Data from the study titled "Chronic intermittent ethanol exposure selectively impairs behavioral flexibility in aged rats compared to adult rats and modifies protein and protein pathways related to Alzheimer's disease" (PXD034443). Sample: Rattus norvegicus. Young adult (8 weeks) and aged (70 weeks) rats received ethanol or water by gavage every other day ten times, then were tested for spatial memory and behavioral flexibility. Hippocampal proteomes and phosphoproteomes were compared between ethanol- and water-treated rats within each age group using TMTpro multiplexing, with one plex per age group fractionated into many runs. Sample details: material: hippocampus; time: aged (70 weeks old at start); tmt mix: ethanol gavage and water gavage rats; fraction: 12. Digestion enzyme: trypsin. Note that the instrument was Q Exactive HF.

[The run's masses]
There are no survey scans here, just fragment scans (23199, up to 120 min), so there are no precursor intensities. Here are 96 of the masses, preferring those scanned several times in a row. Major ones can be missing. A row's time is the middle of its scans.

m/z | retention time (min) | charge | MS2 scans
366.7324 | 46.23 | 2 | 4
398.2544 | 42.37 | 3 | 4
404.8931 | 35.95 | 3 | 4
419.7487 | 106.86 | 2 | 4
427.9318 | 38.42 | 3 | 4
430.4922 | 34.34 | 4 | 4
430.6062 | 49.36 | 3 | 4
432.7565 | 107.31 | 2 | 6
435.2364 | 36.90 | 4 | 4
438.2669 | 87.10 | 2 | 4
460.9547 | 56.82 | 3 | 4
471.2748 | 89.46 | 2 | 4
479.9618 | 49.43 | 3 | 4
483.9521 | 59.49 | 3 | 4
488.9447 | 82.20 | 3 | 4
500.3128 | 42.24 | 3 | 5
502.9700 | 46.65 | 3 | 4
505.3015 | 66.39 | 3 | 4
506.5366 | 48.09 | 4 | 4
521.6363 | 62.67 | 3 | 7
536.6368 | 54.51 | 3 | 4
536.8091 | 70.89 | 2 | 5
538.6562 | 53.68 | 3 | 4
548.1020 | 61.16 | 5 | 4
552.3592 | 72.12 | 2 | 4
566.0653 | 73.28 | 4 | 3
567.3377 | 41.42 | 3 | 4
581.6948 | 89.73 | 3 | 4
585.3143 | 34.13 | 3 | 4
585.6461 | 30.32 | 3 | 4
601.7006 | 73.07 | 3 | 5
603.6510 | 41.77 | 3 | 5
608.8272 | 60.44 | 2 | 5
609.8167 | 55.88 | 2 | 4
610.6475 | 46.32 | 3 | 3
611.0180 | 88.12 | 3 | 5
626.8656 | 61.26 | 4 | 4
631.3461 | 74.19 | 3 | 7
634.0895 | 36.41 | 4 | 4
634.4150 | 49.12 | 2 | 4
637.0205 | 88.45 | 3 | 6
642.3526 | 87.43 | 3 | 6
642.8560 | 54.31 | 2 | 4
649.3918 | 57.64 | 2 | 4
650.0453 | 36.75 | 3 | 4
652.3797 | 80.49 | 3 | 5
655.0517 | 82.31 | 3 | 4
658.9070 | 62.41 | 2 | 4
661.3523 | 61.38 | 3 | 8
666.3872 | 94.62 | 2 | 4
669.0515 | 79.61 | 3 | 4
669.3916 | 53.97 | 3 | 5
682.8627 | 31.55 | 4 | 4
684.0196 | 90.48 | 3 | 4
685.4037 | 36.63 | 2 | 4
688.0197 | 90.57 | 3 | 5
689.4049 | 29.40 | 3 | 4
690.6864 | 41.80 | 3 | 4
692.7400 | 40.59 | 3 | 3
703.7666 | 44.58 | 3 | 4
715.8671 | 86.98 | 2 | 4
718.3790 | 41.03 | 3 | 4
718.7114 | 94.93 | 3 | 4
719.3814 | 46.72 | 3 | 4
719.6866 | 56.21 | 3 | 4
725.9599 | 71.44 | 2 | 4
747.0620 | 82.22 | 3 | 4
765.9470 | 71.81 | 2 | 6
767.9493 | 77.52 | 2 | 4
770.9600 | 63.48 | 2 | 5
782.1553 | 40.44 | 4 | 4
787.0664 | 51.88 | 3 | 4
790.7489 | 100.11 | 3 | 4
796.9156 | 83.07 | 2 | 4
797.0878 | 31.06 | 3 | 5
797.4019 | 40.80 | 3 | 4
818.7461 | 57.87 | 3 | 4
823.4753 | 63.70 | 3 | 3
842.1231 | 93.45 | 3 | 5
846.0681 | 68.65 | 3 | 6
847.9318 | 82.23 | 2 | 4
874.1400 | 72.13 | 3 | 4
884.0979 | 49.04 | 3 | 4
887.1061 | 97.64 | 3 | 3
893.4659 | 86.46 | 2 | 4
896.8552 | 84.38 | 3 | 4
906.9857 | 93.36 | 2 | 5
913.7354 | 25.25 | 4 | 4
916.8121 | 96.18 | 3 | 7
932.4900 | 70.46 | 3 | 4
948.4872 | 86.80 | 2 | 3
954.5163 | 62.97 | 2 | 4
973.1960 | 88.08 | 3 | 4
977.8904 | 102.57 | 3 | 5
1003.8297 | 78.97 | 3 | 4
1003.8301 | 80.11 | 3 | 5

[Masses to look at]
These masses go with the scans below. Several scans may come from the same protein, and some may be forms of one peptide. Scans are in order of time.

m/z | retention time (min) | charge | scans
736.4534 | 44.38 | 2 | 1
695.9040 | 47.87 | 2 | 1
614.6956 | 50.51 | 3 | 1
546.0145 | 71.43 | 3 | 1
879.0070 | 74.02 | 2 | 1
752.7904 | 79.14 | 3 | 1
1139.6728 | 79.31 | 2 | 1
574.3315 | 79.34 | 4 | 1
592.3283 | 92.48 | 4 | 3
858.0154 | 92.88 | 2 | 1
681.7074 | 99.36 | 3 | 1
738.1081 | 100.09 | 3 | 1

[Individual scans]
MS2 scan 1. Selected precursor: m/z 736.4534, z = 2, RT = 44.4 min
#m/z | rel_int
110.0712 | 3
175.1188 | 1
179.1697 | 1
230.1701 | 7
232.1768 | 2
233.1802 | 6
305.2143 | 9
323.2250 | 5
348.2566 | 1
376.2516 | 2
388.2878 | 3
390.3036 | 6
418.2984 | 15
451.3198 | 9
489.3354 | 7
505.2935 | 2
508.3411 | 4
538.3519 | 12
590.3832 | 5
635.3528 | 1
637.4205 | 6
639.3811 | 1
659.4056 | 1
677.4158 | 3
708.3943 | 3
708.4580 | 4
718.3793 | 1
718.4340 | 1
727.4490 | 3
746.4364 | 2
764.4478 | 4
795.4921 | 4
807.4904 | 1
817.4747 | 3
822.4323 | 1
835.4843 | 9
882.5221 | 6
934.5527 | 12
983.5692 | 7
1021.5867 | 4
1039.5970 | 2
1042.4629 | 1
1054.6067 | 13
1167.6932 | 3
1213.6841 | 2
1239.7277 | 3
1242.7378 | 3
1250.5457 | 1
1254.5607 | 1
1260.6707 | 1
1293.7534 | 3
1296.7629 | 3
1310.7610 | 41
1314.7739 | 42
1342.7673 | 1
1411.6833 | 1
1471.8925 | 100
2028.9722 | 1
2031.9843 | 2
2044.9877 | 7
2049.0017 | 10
First choice: [TMTpro]-IATSSAVSK[TMTpro], 99%
Source protein: Vacuolar protein sorting-associated protein 35 (Vps35, A0A8I6AI89)
Ion assignments: intact tag at 305.2143 | a1 at 390.3036 | b1 at 418.2984 | y1 at 451.3198 | b2 at 489.3354 | y2 at 538.3519 | b3 at 590.3832 | y3 at 637.4205 | b4-H2O at 659.4056 | b4 at 677.4158 | y4 at 708.4580 | precursor-H2O 2+ at 727.4490 | b5-H2O at 746.4364 | b5 at 764.4478 | y5 at 795.4921 | a6 at 807.4904 | b6-H2O at 817.4747 | b6 at 835.4843 | y6 at 882.5221 | b7 at 934.5527 | y7 at 983.5692 | b8 at 1021.5867 | y8 at 1054.6067 | precursor at 1471.8925

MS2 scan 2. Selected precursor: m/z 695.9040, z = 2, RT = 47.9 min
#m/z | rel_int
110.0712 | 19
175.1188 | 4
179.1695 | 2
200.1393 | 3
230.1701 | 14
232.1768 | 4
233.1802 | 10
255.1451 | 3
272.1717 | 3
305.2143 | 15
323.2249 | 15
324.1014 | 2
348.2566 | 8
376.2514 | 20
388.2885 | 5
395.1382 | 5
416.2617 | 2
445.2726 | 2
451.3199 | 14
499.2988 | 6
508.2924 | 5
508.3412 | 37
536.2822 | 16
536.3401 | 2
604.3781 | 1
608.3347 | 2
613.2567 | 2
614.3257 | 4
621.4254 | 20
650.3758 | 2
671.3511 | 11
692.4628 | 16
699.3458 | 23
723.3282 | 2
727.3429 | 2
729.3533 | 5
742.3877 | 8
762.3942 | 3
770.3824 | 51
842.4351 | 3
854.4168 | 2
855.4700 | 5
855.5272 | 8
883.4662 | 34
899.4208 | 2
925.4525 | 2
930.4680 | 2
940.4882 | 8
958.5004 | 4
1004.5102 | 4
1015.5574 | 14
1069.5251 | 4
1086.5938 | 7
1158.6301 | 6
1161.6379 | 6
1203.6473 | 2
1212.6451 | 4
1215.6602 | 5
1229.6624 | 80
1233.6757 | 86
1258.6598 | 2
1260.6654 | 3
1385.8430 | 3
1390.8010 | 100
First choice: [TMTpro]-AC[Carbamidomethyl]YAIGK[TMTpro], 99%
Source protein: V-type proton ATPase subunit B, brain isoform (Atp6v1b2, P62815)
Ion assignments: intact tag at 305.2143 | a1 at 348.2566 | b1 at 376.2514 | int C[Carbamidomethyl]YA at 395.1382 | y1 at 451.3199 | a2 at 508.2924 | y2 at 508.3412 | b2 at 536.2822 | y3 at 621.4254 | a3 at 671.3511 | y4 at 692.4628 | b3 at 699.3458 | a4 at 742.3877 | b4 at 770.3824 | a5 at 855.4700 | y5 at 855.5272 | b5 at 883.4662 | b6 at 940.4882 | y6 at 1015.5574 | precursor at 1390.8010

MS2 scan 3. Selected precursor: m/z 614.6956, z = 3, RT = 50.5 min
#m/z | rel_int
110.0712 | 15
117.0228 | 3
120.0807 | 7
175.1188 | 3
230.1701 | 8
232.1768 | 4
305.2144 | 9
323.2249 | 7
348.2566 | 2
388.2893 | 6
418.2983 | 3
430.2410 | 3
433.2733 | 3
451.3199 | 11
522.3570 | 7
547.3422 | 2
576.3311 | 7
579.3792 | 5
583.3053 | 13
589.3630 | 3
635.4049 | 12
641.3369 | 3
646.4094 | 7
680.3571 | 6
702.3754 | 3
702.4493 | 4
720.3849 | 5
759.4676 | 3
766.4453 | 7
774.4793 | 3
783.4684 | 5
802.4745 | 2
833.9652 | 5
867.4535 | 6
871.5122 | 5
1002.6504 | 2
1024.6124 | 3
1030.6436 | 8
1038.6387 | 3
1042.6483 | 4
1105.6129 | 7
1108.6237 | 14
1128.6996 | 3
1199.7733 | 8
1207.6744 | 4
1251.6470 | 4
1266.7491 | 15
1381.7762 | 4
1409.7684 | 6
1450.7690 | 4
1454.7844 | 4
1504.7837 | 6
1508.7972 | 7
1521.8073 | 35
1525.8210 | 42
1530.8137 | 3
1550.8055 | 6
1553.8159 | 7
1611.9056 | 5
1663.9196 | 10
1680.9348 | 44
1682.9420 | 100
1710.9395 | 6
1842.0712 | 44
First choice: [TMTpro]-GVDGSFLARPSK[TMTpro], 90%
Source protein: Tyrosine-protein phosphatase non-receptor type 11 (Ptpn11, P41499)
Ion assignments: Imm-F at 120.0807 | intact tag at 305.2144 | y1 at 451.3199 | b3 at 576.3311 | y3 at 635.4049 | b5-H2O at 702.3754 | b5 at 720.3849 | y4-NH3 at 774.4793 | b6 at 867.4535 | b9 at 1207.6744 | y9 at 1266.7491 | y10 at 1381.7762 | precursor at 1842.0712

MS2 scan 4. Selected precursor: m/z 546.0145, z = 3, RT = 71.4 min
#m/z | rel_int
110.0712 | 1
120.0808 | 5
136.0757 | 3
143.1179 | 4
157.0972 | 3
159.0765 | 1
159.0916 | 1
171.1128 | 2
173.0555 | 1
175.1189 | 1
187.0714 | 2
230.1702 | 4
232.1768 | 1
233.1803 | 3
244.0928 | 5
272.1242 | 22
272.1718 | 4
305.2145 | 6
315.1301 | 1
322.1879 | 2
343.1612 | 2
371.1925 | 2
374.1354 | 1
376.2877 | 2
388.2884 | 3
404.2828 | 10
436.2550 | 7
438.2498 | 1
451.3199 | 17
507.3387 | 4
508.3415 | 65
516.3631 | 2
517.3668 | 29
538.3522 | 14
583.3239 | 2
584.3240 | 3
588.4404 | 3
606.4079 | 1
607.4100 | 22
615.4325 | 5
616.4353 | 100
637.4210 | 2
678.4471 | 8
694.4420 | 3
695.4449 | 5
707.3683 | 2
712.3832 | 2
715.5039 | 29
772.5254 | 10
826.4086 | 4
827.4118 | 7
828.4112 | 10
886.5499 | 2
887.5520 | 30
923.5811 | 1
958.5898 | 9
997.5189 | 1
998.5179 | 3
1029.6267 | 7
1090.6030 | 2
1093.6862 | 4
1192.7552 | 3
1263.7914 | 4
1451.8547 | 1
First choice: [TMTpro]-VLVVGDAAVGK[TMTpro], 99%
Source protein: Ras-related protein Rab-7L1 (Rab29, Q63481)
Ion assignments: int AV-CO at 143.1179 | int VG at 157.0972 | int DA-CO at 159.0765 | int AV at 171.1128 | int GD at 173.0555 | int DA at 187.0714 | int GDA at 244.0928 | int VGD at 272.1242 | intact tag at 305.2145 | int GDAA at 315.1301 | int VGDA at 343.1612 | int VVGD at 371.1925 | a1 at 376.2877 | b1 at 404.2828 | y1 at 451.3199 | y2 at 508.3415 | b2 at 517.3668 | a3 at 588.4404 | y3 at 607.4100 | b3 at 616.4353 | y4 at 678.4471 | b4 at 715.5039 | b5 at 772.5254 | b6 at 887.5520 | b7 at 958.5898 | b8 at 1029.6267

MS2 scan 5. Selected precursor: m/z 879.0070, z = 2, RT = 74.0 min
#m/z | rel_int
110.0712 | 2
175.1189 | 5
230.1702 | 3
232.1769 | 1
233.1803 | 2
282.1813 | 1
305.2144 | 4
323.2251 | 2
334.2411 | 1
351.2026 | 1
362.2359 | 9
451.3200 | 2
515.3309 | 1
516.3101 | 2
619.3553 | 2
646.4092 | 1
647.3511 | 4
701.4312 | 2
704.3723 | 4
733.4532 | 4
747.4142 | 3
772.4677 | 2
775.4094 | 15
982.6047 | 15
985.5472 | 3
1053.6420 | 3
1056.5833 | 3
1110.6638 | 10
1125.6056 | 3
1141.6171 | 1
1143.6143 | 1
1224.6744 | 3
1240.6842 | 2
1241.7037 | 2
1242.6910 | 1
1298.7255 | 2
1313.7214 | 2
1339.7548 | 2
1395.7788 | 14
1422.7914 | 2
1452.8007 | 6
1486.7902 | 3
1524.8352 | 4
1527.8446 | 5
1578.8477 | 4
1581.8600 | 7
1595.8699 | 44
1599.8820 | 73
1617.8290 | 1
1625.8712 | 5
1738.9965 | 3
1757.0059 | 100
First choice: [TMTpro]-GPGMGAPLASVAVVAR, 99%
Source protein: tRNA N6-adenosine threonylcarbamoyltransferase (Osgep, Q9WVS2)
Ion assignments: y1 at 175.1189 | int APL at 282.1813 | intact tag at 305.2144 | a1 at 334.2411 | b1 at 362.2359 | y5 at 515.3309 | b3 at 516.3101 | a4 at 619.3553 | b4 at 647.3511 | y7 at 701.4312 | b5 at 704.3723 | a6 at 747.4142 | y8 at 772.4677 | b6 at 775.4094 | y10 at 982.6047 | b8 at 985.5472 | y11 at 1053.6420 | b9 at 1056.5833 | y12 at 1110.6638 | b10-H2O at 1125.6056 | b10 at 1143.6143 | b11-H2O at 1224.6744 | y13 at 1241.7037 | b11 at 1242.6910 | y14 at 1298.7255 | b12 at 1313.7214 | y15 at 1395.7788 | precursor at 1757.0059

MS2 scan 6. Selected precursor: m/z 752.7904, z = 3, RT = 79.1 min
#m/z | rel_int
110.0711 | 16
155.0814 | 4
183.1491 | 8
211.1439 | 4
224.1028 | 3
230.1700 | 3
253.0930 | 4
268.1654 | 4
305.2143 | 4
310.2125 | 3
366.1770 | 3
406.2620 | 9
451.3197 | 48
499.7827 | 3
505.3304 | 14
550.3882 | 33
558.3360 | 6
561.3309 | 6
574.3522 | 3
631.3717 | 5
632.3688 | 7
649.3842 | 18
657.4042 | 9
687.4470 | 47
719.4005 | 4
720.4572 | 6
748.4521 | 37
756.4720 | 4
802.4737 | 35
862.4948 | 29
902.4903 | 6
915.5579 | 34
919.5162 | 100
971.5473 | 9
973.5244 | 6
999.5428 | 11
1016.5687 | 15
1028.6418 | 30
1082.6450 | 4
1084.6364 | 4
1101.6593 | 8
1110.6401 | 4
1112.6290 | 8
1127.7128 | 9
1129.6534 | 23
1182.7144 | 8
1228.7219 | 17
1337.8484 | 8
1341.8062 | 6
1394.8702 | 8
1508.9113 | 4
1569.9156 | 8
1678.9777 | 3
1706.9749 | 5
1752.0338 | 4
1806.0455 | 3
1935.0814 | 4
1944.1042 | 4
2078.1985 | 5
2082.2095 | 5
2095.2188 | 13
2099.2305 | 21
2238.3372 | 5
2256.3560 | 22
First choice: [TMTpro]-TVSGVNGPLVILDHVK[TMTpro], 99%
Source protein: V-type proton ATPase subunit B, brain isoform (Atp6v1b2, P62815)
Ion assignments: Imm-H at 110.0711 | int GP at 155.0814 | int PL-CO at 183.1491 | int PL at 211.1439 | int DH at 253.0930 | int GPL at 268.1654 | intact tag at 305.2143 | int PLV at 310.2125 | int LDH at 366.1770 | b1 at 406.2620 | y1 at 451.3197 | b2 at 505.3304 | y2 at 550.3882 | b3-H2O at 574.3522 | b4-H2O at 631.3717 | b4 at 649.3842 | y3 at 687.4470 | a5 at 720.4572 | b5 at 748.4521 | y4 at 802.4737 | b6 at 862.4948 | b7-NH3 at 902.4903 | y5 at 915.5579 | b7 at 919.5162 | b8-NH3 at 999.5428 | b8 at 1016.5687 | y6 at 1028.6418 | a9 at 1101.6593 | b9-NH3 at 1112.6290 | y7 at 1127.7128 | b9 at 1129.6534 | b10 at 1228.7219 | y9 at 1337.8484 | b11 at 1341.8062 | y10 at 1394.8702 | y11 at 1508.9113 | b13 at 1569.9156 | a14 at 1678.9777 | b14 at 1706.9749 | y14 at 1752.0338 | b15 at 1806.0455 | precursor at 2256.3560

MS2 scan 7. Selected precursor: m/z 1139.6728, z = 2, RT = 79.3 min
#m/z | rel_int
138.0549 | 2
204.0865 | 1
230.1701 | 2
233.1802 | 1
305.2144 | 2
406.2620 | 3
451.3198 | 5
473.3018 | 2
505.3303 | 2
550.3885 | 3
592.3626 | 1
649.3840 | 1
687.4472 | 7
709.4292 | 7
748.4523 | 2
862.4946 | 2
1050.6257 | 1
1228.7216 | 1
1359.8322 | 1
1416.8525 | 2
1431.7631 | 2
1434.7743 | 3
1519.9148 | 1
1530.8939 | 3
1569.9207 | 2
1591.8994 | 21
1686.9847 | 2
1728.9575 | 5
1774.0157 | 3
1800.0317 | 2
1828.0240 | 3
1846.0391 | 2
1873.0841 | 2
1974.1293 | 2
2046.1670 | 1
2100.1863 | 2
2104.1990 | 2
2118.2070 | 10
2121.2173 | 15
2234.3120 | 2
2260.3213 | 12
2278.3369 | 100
Compared with scan 6, the neutral mass is about 21.98 Da heavier. The peaks in common include scan 6's b2, b4, b5, b6, b10, y1, y2 and y3. Shifted by that mass: scan 6's b13 to 1591.8994, b14 to 1728.9575, b15 to 1828.0240, y6 to 1050.6257, y9 to 1359.8322.
First choice: [TMTpro]-TVSGVNGPLVILDHVK[TMTpro] plus a sodium ion in place of a proton (+21.982 Da), site not determined, 90%
Source protein: V-type proton ATPase subunit B, brain isoform (Atp6v1b2, P62815)
Ion assignments: intact tag at 305.2144 | b1 at 406.2620 | y1 at 451.3198 | b2 at 505.3303 | y2 at 550.3885 | b3 at 592.3626 | b4 at 649.3840 | y3 at 687.4472 | b5 at 748.4523 | b6 at 862.4946 | y6 at 1050.6257 | b10 at 1228.7216 | y9 at 1359.8322 | y10 at 1416.8525 | y11 at 1530.8939 | b13 at 1591.8994 | y13 at 1686.9847 | b14 at 1728.9575 | y14 at 1774.0157 | a15 at 1800.0317 | b15 at 1828.0240 | y15 at 1873.0841 | precursor at 2278.3369

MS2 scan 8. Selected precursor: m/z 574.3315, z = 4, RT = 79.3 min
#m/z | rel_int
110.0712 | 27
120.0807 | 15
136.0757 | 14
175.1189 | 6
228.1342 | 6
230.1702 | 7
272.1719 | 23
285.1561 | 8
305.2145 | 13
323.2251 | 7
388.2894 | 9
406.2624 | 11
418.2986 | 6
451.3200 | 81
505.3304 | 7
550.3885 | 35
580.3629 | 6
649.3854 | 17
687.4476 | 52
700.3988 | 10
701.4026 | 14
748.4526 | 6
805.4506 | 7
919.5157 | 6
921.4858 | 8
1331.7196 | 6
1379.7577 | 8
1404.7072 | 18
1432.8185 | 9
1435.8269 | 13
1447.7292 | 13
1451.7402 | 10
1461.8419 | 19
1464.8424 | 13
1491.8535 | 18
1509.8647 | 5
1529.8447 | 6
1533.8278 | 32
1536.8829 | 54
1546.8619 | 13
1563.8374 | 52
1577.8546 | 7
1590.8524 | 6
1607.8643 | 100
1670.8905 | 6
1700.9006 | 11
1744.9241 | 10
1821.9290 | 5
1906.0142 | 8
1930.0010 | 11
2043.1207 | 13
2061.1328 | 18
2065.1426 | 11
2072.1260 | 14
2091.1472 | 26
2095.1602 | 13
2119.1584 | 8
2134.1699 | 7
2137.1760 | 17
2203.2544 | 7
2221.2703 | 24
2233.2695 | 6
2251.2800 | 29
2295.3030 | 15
Relative to scan 6, the neutral mass is about 37.95 Da heavier. Shared peaks include scan 6's b1, b2, b4, b5, b7, y1, y2 and y3. Moved by the same mass: scan 6's b13 to 1607.8643, b14 to 1744.9241, y10 to 1432.8185, y11 to 1546.8619.
First choice: [TMTpro]-TVSGVNGPLVILDHVK[TMTpro], carrying a calcium ion in place of two protons (+37.947 Da) at an undetermined site, 90%
Source protein: V-type proton ATPase subunit B, brain isoform (Atp6v1b2, P62815)
Ion assignments: Imm-H at 110.0712 | intact tag at 305.2145 | b1 at 406.2624 | y1 at 451.3200 | b2 at 505.3304 | y2 at 550.3885 | b4 at 649.3854 | y3 at 687.4476 | b5 at 748.4526 | b7 at 919.5157 | y10 at 1432.8185 | y11-NH3 at 1529.8447 | y11 at 1546.8619 | b13 at 1607.8643 | b14 at 1744.9241

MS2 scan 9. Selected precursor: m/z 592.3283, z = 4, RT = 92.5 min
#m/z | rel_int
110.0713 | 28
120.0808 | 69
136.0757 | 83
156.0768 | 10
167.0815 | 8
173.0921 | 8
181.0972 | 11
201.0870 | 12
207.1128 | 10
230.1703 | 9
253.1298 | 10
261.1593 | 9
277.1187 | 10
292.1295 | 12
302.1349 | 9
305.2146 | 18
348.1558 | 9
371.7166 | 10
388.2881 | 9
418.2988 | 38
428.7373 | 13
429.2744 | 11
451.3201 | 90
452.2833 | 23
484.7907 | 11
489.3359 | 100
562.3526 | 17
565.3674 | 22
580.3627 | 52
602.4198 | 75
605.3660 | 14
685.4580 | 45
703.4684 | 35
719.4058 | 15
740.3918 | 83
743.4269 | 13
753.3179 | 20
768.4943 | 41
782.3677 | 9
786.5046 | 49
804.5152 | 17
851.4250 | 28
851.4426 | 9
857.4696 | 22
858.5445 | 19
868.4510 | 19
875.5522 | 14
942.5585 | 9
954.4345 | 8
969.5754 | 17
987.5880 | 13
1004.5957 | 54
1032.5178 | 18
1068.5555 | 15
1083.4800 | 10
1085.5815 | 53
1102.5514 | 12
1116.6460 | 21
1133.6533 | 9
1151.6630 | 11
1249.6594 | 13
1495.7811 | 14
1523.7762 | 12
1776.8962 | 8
First choice: [TMTpro]-LALTTAEFLAYQC[Carbamidomethyl]EK[TMTpro], 99%
Source protein: V-type proton ATPase subunit B, brain isoform (Atp6v1b2, P62815)
Ion assignments: Imm-F at 120.0808 | Imm-Y at 136.0757 | int TA at 173.0921 | int AE at 201.0870 | int FL at 261.1593 | int EF at 277.1187 | int YQ at 292.1295 | int TAE at 302.1349 | intact tag at 305.2146 | int AEF at 348.1558 | b1 at 418.2988 | y1 at 451.3201 | b2 at 489.3359 | y2-H2O at 562.3526 | y2 at 580.3627 | b3 at 602.4198 | b4-H2O at 685.4580 | b4 at 703.4684 | y3 at 740.3918 | b5-H2O at 786.5046 | b5 at 804.5152 | y4-NH3 at 851.4250 | y4 at 868.4510 | b6 at 875.5522 | b7 at 1004.5957 | y6 at 1102.5514 | b8-H2O at 1133.6533 | b8 at 1151.6630

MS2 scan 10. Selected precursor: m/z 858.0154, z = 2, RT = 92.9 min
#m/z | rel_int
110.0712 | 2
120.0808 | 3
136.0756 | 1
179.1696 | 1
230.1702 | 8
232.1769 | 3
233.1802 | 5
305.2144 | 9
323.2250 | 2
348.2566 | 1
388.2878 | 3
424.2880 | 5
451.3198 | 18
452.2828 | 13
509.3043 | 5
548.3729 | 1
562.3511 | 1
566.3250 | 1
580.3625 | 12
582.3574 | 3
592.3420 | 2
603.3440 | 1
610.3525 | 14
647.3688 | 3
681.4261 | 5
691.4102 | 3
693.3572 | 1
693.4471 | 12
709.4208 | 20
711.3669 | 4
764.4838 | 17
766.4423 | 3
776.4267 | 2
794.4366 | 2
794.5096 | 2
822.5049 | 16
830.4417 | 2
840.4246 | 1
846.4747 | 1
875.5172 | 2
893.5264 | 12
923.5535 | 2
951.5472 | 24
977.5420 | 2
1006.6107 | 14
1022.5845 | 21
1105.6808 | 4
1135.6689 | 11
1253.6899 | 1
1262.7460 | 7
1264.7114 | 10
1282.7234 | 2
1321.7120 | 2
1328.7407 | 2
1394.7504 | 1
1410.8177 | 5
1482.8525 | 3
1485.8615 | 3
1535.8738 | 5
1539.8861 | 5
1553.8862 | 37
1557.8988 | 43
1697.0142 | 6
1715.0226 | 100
First choice: [TMTpro]-FGTVLEALEK[TMTpro], 99%
Source protein: Coiled-coil and C2 domain-containing protein 1B (Cc2d1b, Q5FVK6)
Ion assignments: Imm-F at 120.0808 | intact tag at 305.2144 | a1 at 424.2880 | y1 at 451.3198 | b1 at 452.2828 | b2 at 509.3043 | y2-H2O at 562.3511 | y2 at 580.3625 | a3 at 582.3574 | b3-H2O at 592.3420 | b3 at 610.3525 | a4 at 681.4261 | b4-H2O at 691.4102 | y3 at 693.4471 | b4 at 709.4208 | y4 at 764.4838 | a5 at 794.5096 | b5 at 822.5049 | y5-H2O at 875.5172 | y5 at 893.5264 | a6 at 923.5535 | b6 at 951.5472 | y6 at 1006.6107 | b7 at 1022.5845 | y7 at 1105.6808 | b8 at 1135.6689 | b9 at 1264.7114 | precursor at 1715.0226

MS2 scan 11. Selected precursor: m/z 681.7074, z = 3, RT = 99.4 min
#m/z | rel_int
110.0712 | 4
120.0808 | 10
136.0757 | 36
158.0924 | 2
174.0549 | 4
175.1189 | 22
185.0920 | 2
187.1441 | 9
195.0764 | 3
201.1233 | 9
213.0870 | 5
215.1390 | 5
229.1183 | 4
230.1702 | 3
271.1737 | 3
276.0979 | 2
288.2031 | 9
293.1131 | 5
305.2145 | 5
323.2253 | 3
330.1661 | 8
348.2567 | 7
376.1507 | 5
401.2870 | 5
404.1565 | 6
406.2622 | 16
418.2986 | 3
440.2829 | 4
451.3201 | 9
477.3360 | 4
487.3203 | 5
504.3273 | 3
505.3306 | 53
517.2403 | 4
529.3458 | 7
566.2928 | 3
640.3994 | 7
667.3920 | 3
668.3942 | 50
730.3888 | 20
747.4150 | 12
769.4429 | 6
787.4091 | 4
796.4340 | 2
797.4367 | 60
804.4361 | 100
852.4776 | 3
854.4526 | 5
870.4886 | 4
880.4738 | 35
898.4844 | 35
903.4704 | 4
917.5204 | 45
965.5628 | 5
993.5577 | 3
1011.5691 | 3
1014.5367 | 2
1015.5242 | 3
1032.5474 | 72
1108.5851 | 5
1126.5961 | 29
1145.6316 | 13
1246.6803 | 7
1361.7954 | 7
First choice: [TMTpro]-TVYETLDIGW[Dioxidation]QLLR, 90%
Source protein: V-type proton ATPase subunit B, brain isoform (Atp6v1b2, P62815)
Ion assignments: Imm-Y at 136.0757 | y1-NH3 at 158.0924 | y1 at 175.1189 | int TL-CO at 187.1441 | int LD-CO at 201.1233 | int TL at 215.1390 | int LD at 229.1183 | y2-NH3 at 271.1737 | int GW[Dioxidation] at 276.0979 | y2 at 288.2031 | int YE at 293.1131 | intact tag at 305.2145 | int TLD at 330.1661 | y3 at 401.2870 | int GW[Dioxidation]Q at 404.1565 | b1 at 406.2622 | a2 at 477.3360 | b2-H2O at 487.3203 | b2 at 505.3306 | int IGW[Dioxidation]Q at 517.2403 | y4 at 529.3458 | a3 at 640.3994 | b3 at 668.3942 | y5-NH3 at 730.3888 | y5 at 747.4150 | a4 at 769.4429 | y6-NH3 at 787.4091 | b4 at 797.4367 | y6 at 804.4361 | a5 at 870.4886 | b5-H2O at 880.4738 | b5 at 898.4844 | y7 at 917.5204 | b6-H2O at 993.5577 | b6 at 1011.5691 | y8-H2O at 1014.5367 | y8-NH3 at 1015.5242 | y8 at 1032.5474 | b7-H2O at 1108.5851 | b7 at 1126.5961 | y9 at 1145.6316 | y10 at 1246.6803

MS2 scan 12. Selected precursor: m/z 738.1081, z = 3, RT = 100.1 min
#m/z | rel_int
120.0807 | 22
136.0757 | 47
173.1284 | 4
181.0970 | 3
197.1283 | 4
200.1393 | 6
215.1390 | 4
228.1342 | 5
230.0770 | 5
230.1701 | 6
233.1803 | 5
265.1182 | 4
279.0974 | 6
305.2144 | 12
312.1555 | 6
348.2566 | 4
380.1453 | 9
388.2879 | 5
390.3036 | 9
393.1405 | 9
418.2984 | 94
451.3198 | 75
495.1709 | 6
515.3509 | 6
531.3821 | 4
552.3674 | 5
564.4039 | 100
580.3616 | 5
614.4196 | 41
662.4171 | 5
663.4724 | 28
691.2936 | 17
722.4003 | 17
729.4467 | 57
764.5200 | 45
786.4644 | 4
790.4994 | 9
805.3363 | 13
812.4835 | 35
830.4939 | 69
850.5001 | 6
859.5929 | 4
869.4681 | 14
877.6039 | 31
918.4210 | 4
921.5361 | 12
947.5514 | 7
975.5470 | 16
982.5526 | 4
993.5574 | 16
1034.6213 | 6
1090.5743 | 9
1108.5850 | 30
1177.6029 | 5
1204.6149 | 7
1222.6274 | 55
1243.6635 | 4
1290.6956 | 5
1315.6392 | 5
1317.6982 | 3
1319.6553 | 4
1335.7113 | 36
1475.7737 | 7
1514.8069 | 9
First choice: [TMTpro]-IPVDTYN[Deamidated]NILTVLK[TMTpro], 95%
Source protein: Vacuolar protein sorting-associated protein 35 (Vps35, A0A8I6AI89)
Ion assignments: Imm-Y at 136.0757 | int PV at 197.1283 | int NI-CO at 200.1393 | int LT at 215.1390 | int NI at 228.1342 | int N[Deamidated]N at 230.0770 | int TY at 265.1182 | int YN[Deamidated] at 279.0974 | intact tag at 305.2144 | int PVD at 312.1555 | int DTY at 380.1453 | a1 at 390.3036 | int YN[Deamidated]N at 393.1405 | b1 at 418.2984 | y1 at 451.3198 | int DTYN[Deamidated] at 495.1709 | b2 at 515.3509 | y2 at 564.4039 | b3 at 614.4196 | y3 at 663.4724 | int PVDTYN[Deamidated] at 691.2936 | b4 at 729.4467 | y4 at 764.5200 | b5-H2O at 812.4835 | b5 at 830.4939 | y5-H2O at 859.5929 | y5 at 877.6039 | b6-H2O at 975.5470 | b6 at 993.5574 | b7-H2O at 1090.5743 | b7 at 1108.5850 | b8-H2O at 1204.6149 | b8 at 1222.6274 | b9-H2O at 1317.6982 | b9 at 1335.7113

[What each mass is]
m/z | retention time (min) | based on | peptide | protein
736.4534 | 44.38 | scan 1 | [TMTpro]-IATSSAVSK[TMTpro] | Vps35
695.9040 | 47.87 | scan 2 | [TMTpro]-AC[Carbamidomethyl]YAIGK[TMTpro] | Atp6v1b2
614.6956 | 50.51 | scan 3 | [TMTpro]-GVDGSFLARPSK[TMTpro] | Ptpn11
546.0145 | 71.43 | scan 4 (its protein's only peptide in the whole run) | [TMTpro]-VLVVGDAAVGK[TMTpro] | Rab29 (rests on one peptide)
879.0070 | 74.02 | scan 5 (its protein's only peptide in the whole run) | [TMTpro]-GPGMGAPLASVAVVAR | Osgep (rests on one peptide)
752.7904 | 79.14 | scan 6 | [TMTpro]-TVSGVNGPLVILDHVK[TMTpro] | Atp6v1b2
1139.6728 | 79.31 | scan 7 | [TMTpro]-TVSGVNGPLVILDHVK[TMTpro] and a sodium ion in place of a proton (+21.982 Da), position not fixed by the fragments | Atp6v1b2
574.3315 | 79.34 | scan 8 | [TMTpro]-TVSGVNGPLVILDHVK[TMTpro] + a calcium ion in place of two protons (+37.947 Da) (site open) | Atp6v1b2
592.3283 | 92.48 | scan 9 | [TMTpro]-LALTTAEFLAYQC[Carbamidomethyl]EK[TMTpro] | Atp6v1b2
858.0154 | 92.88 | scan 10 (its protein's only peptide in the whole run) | [TMTpro]-FGTVLEALEK[TMTpro] | Cc2d1b (rests on one peptide)
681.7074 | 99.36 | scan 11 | [TMTpro]-TVYETLDIGW[Dioxidation]QLLR | Atp6v1b2
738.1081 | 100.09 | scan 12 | [TMTpro]-IPVDTYN[Deamidated]NILTVLK[TMTpro] | Vps35

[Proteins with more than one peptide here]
- Scans 1 and 12: 2 peptides of Vacuolar protein sorting-associated protein 35 (Vps35, A0A8I6AI89). These scans cover residues 388-396 and 404-417 of its 796 residues.
- Scans 2, 6, 7, 8, 9 and 11: 4 peptides of V-type proton ATPase subunit B, brain isoform (Atp6v1b2, P62815). These scans cover residues 49-64, 277-291, 424-430 and 472-485 of its 511 residues.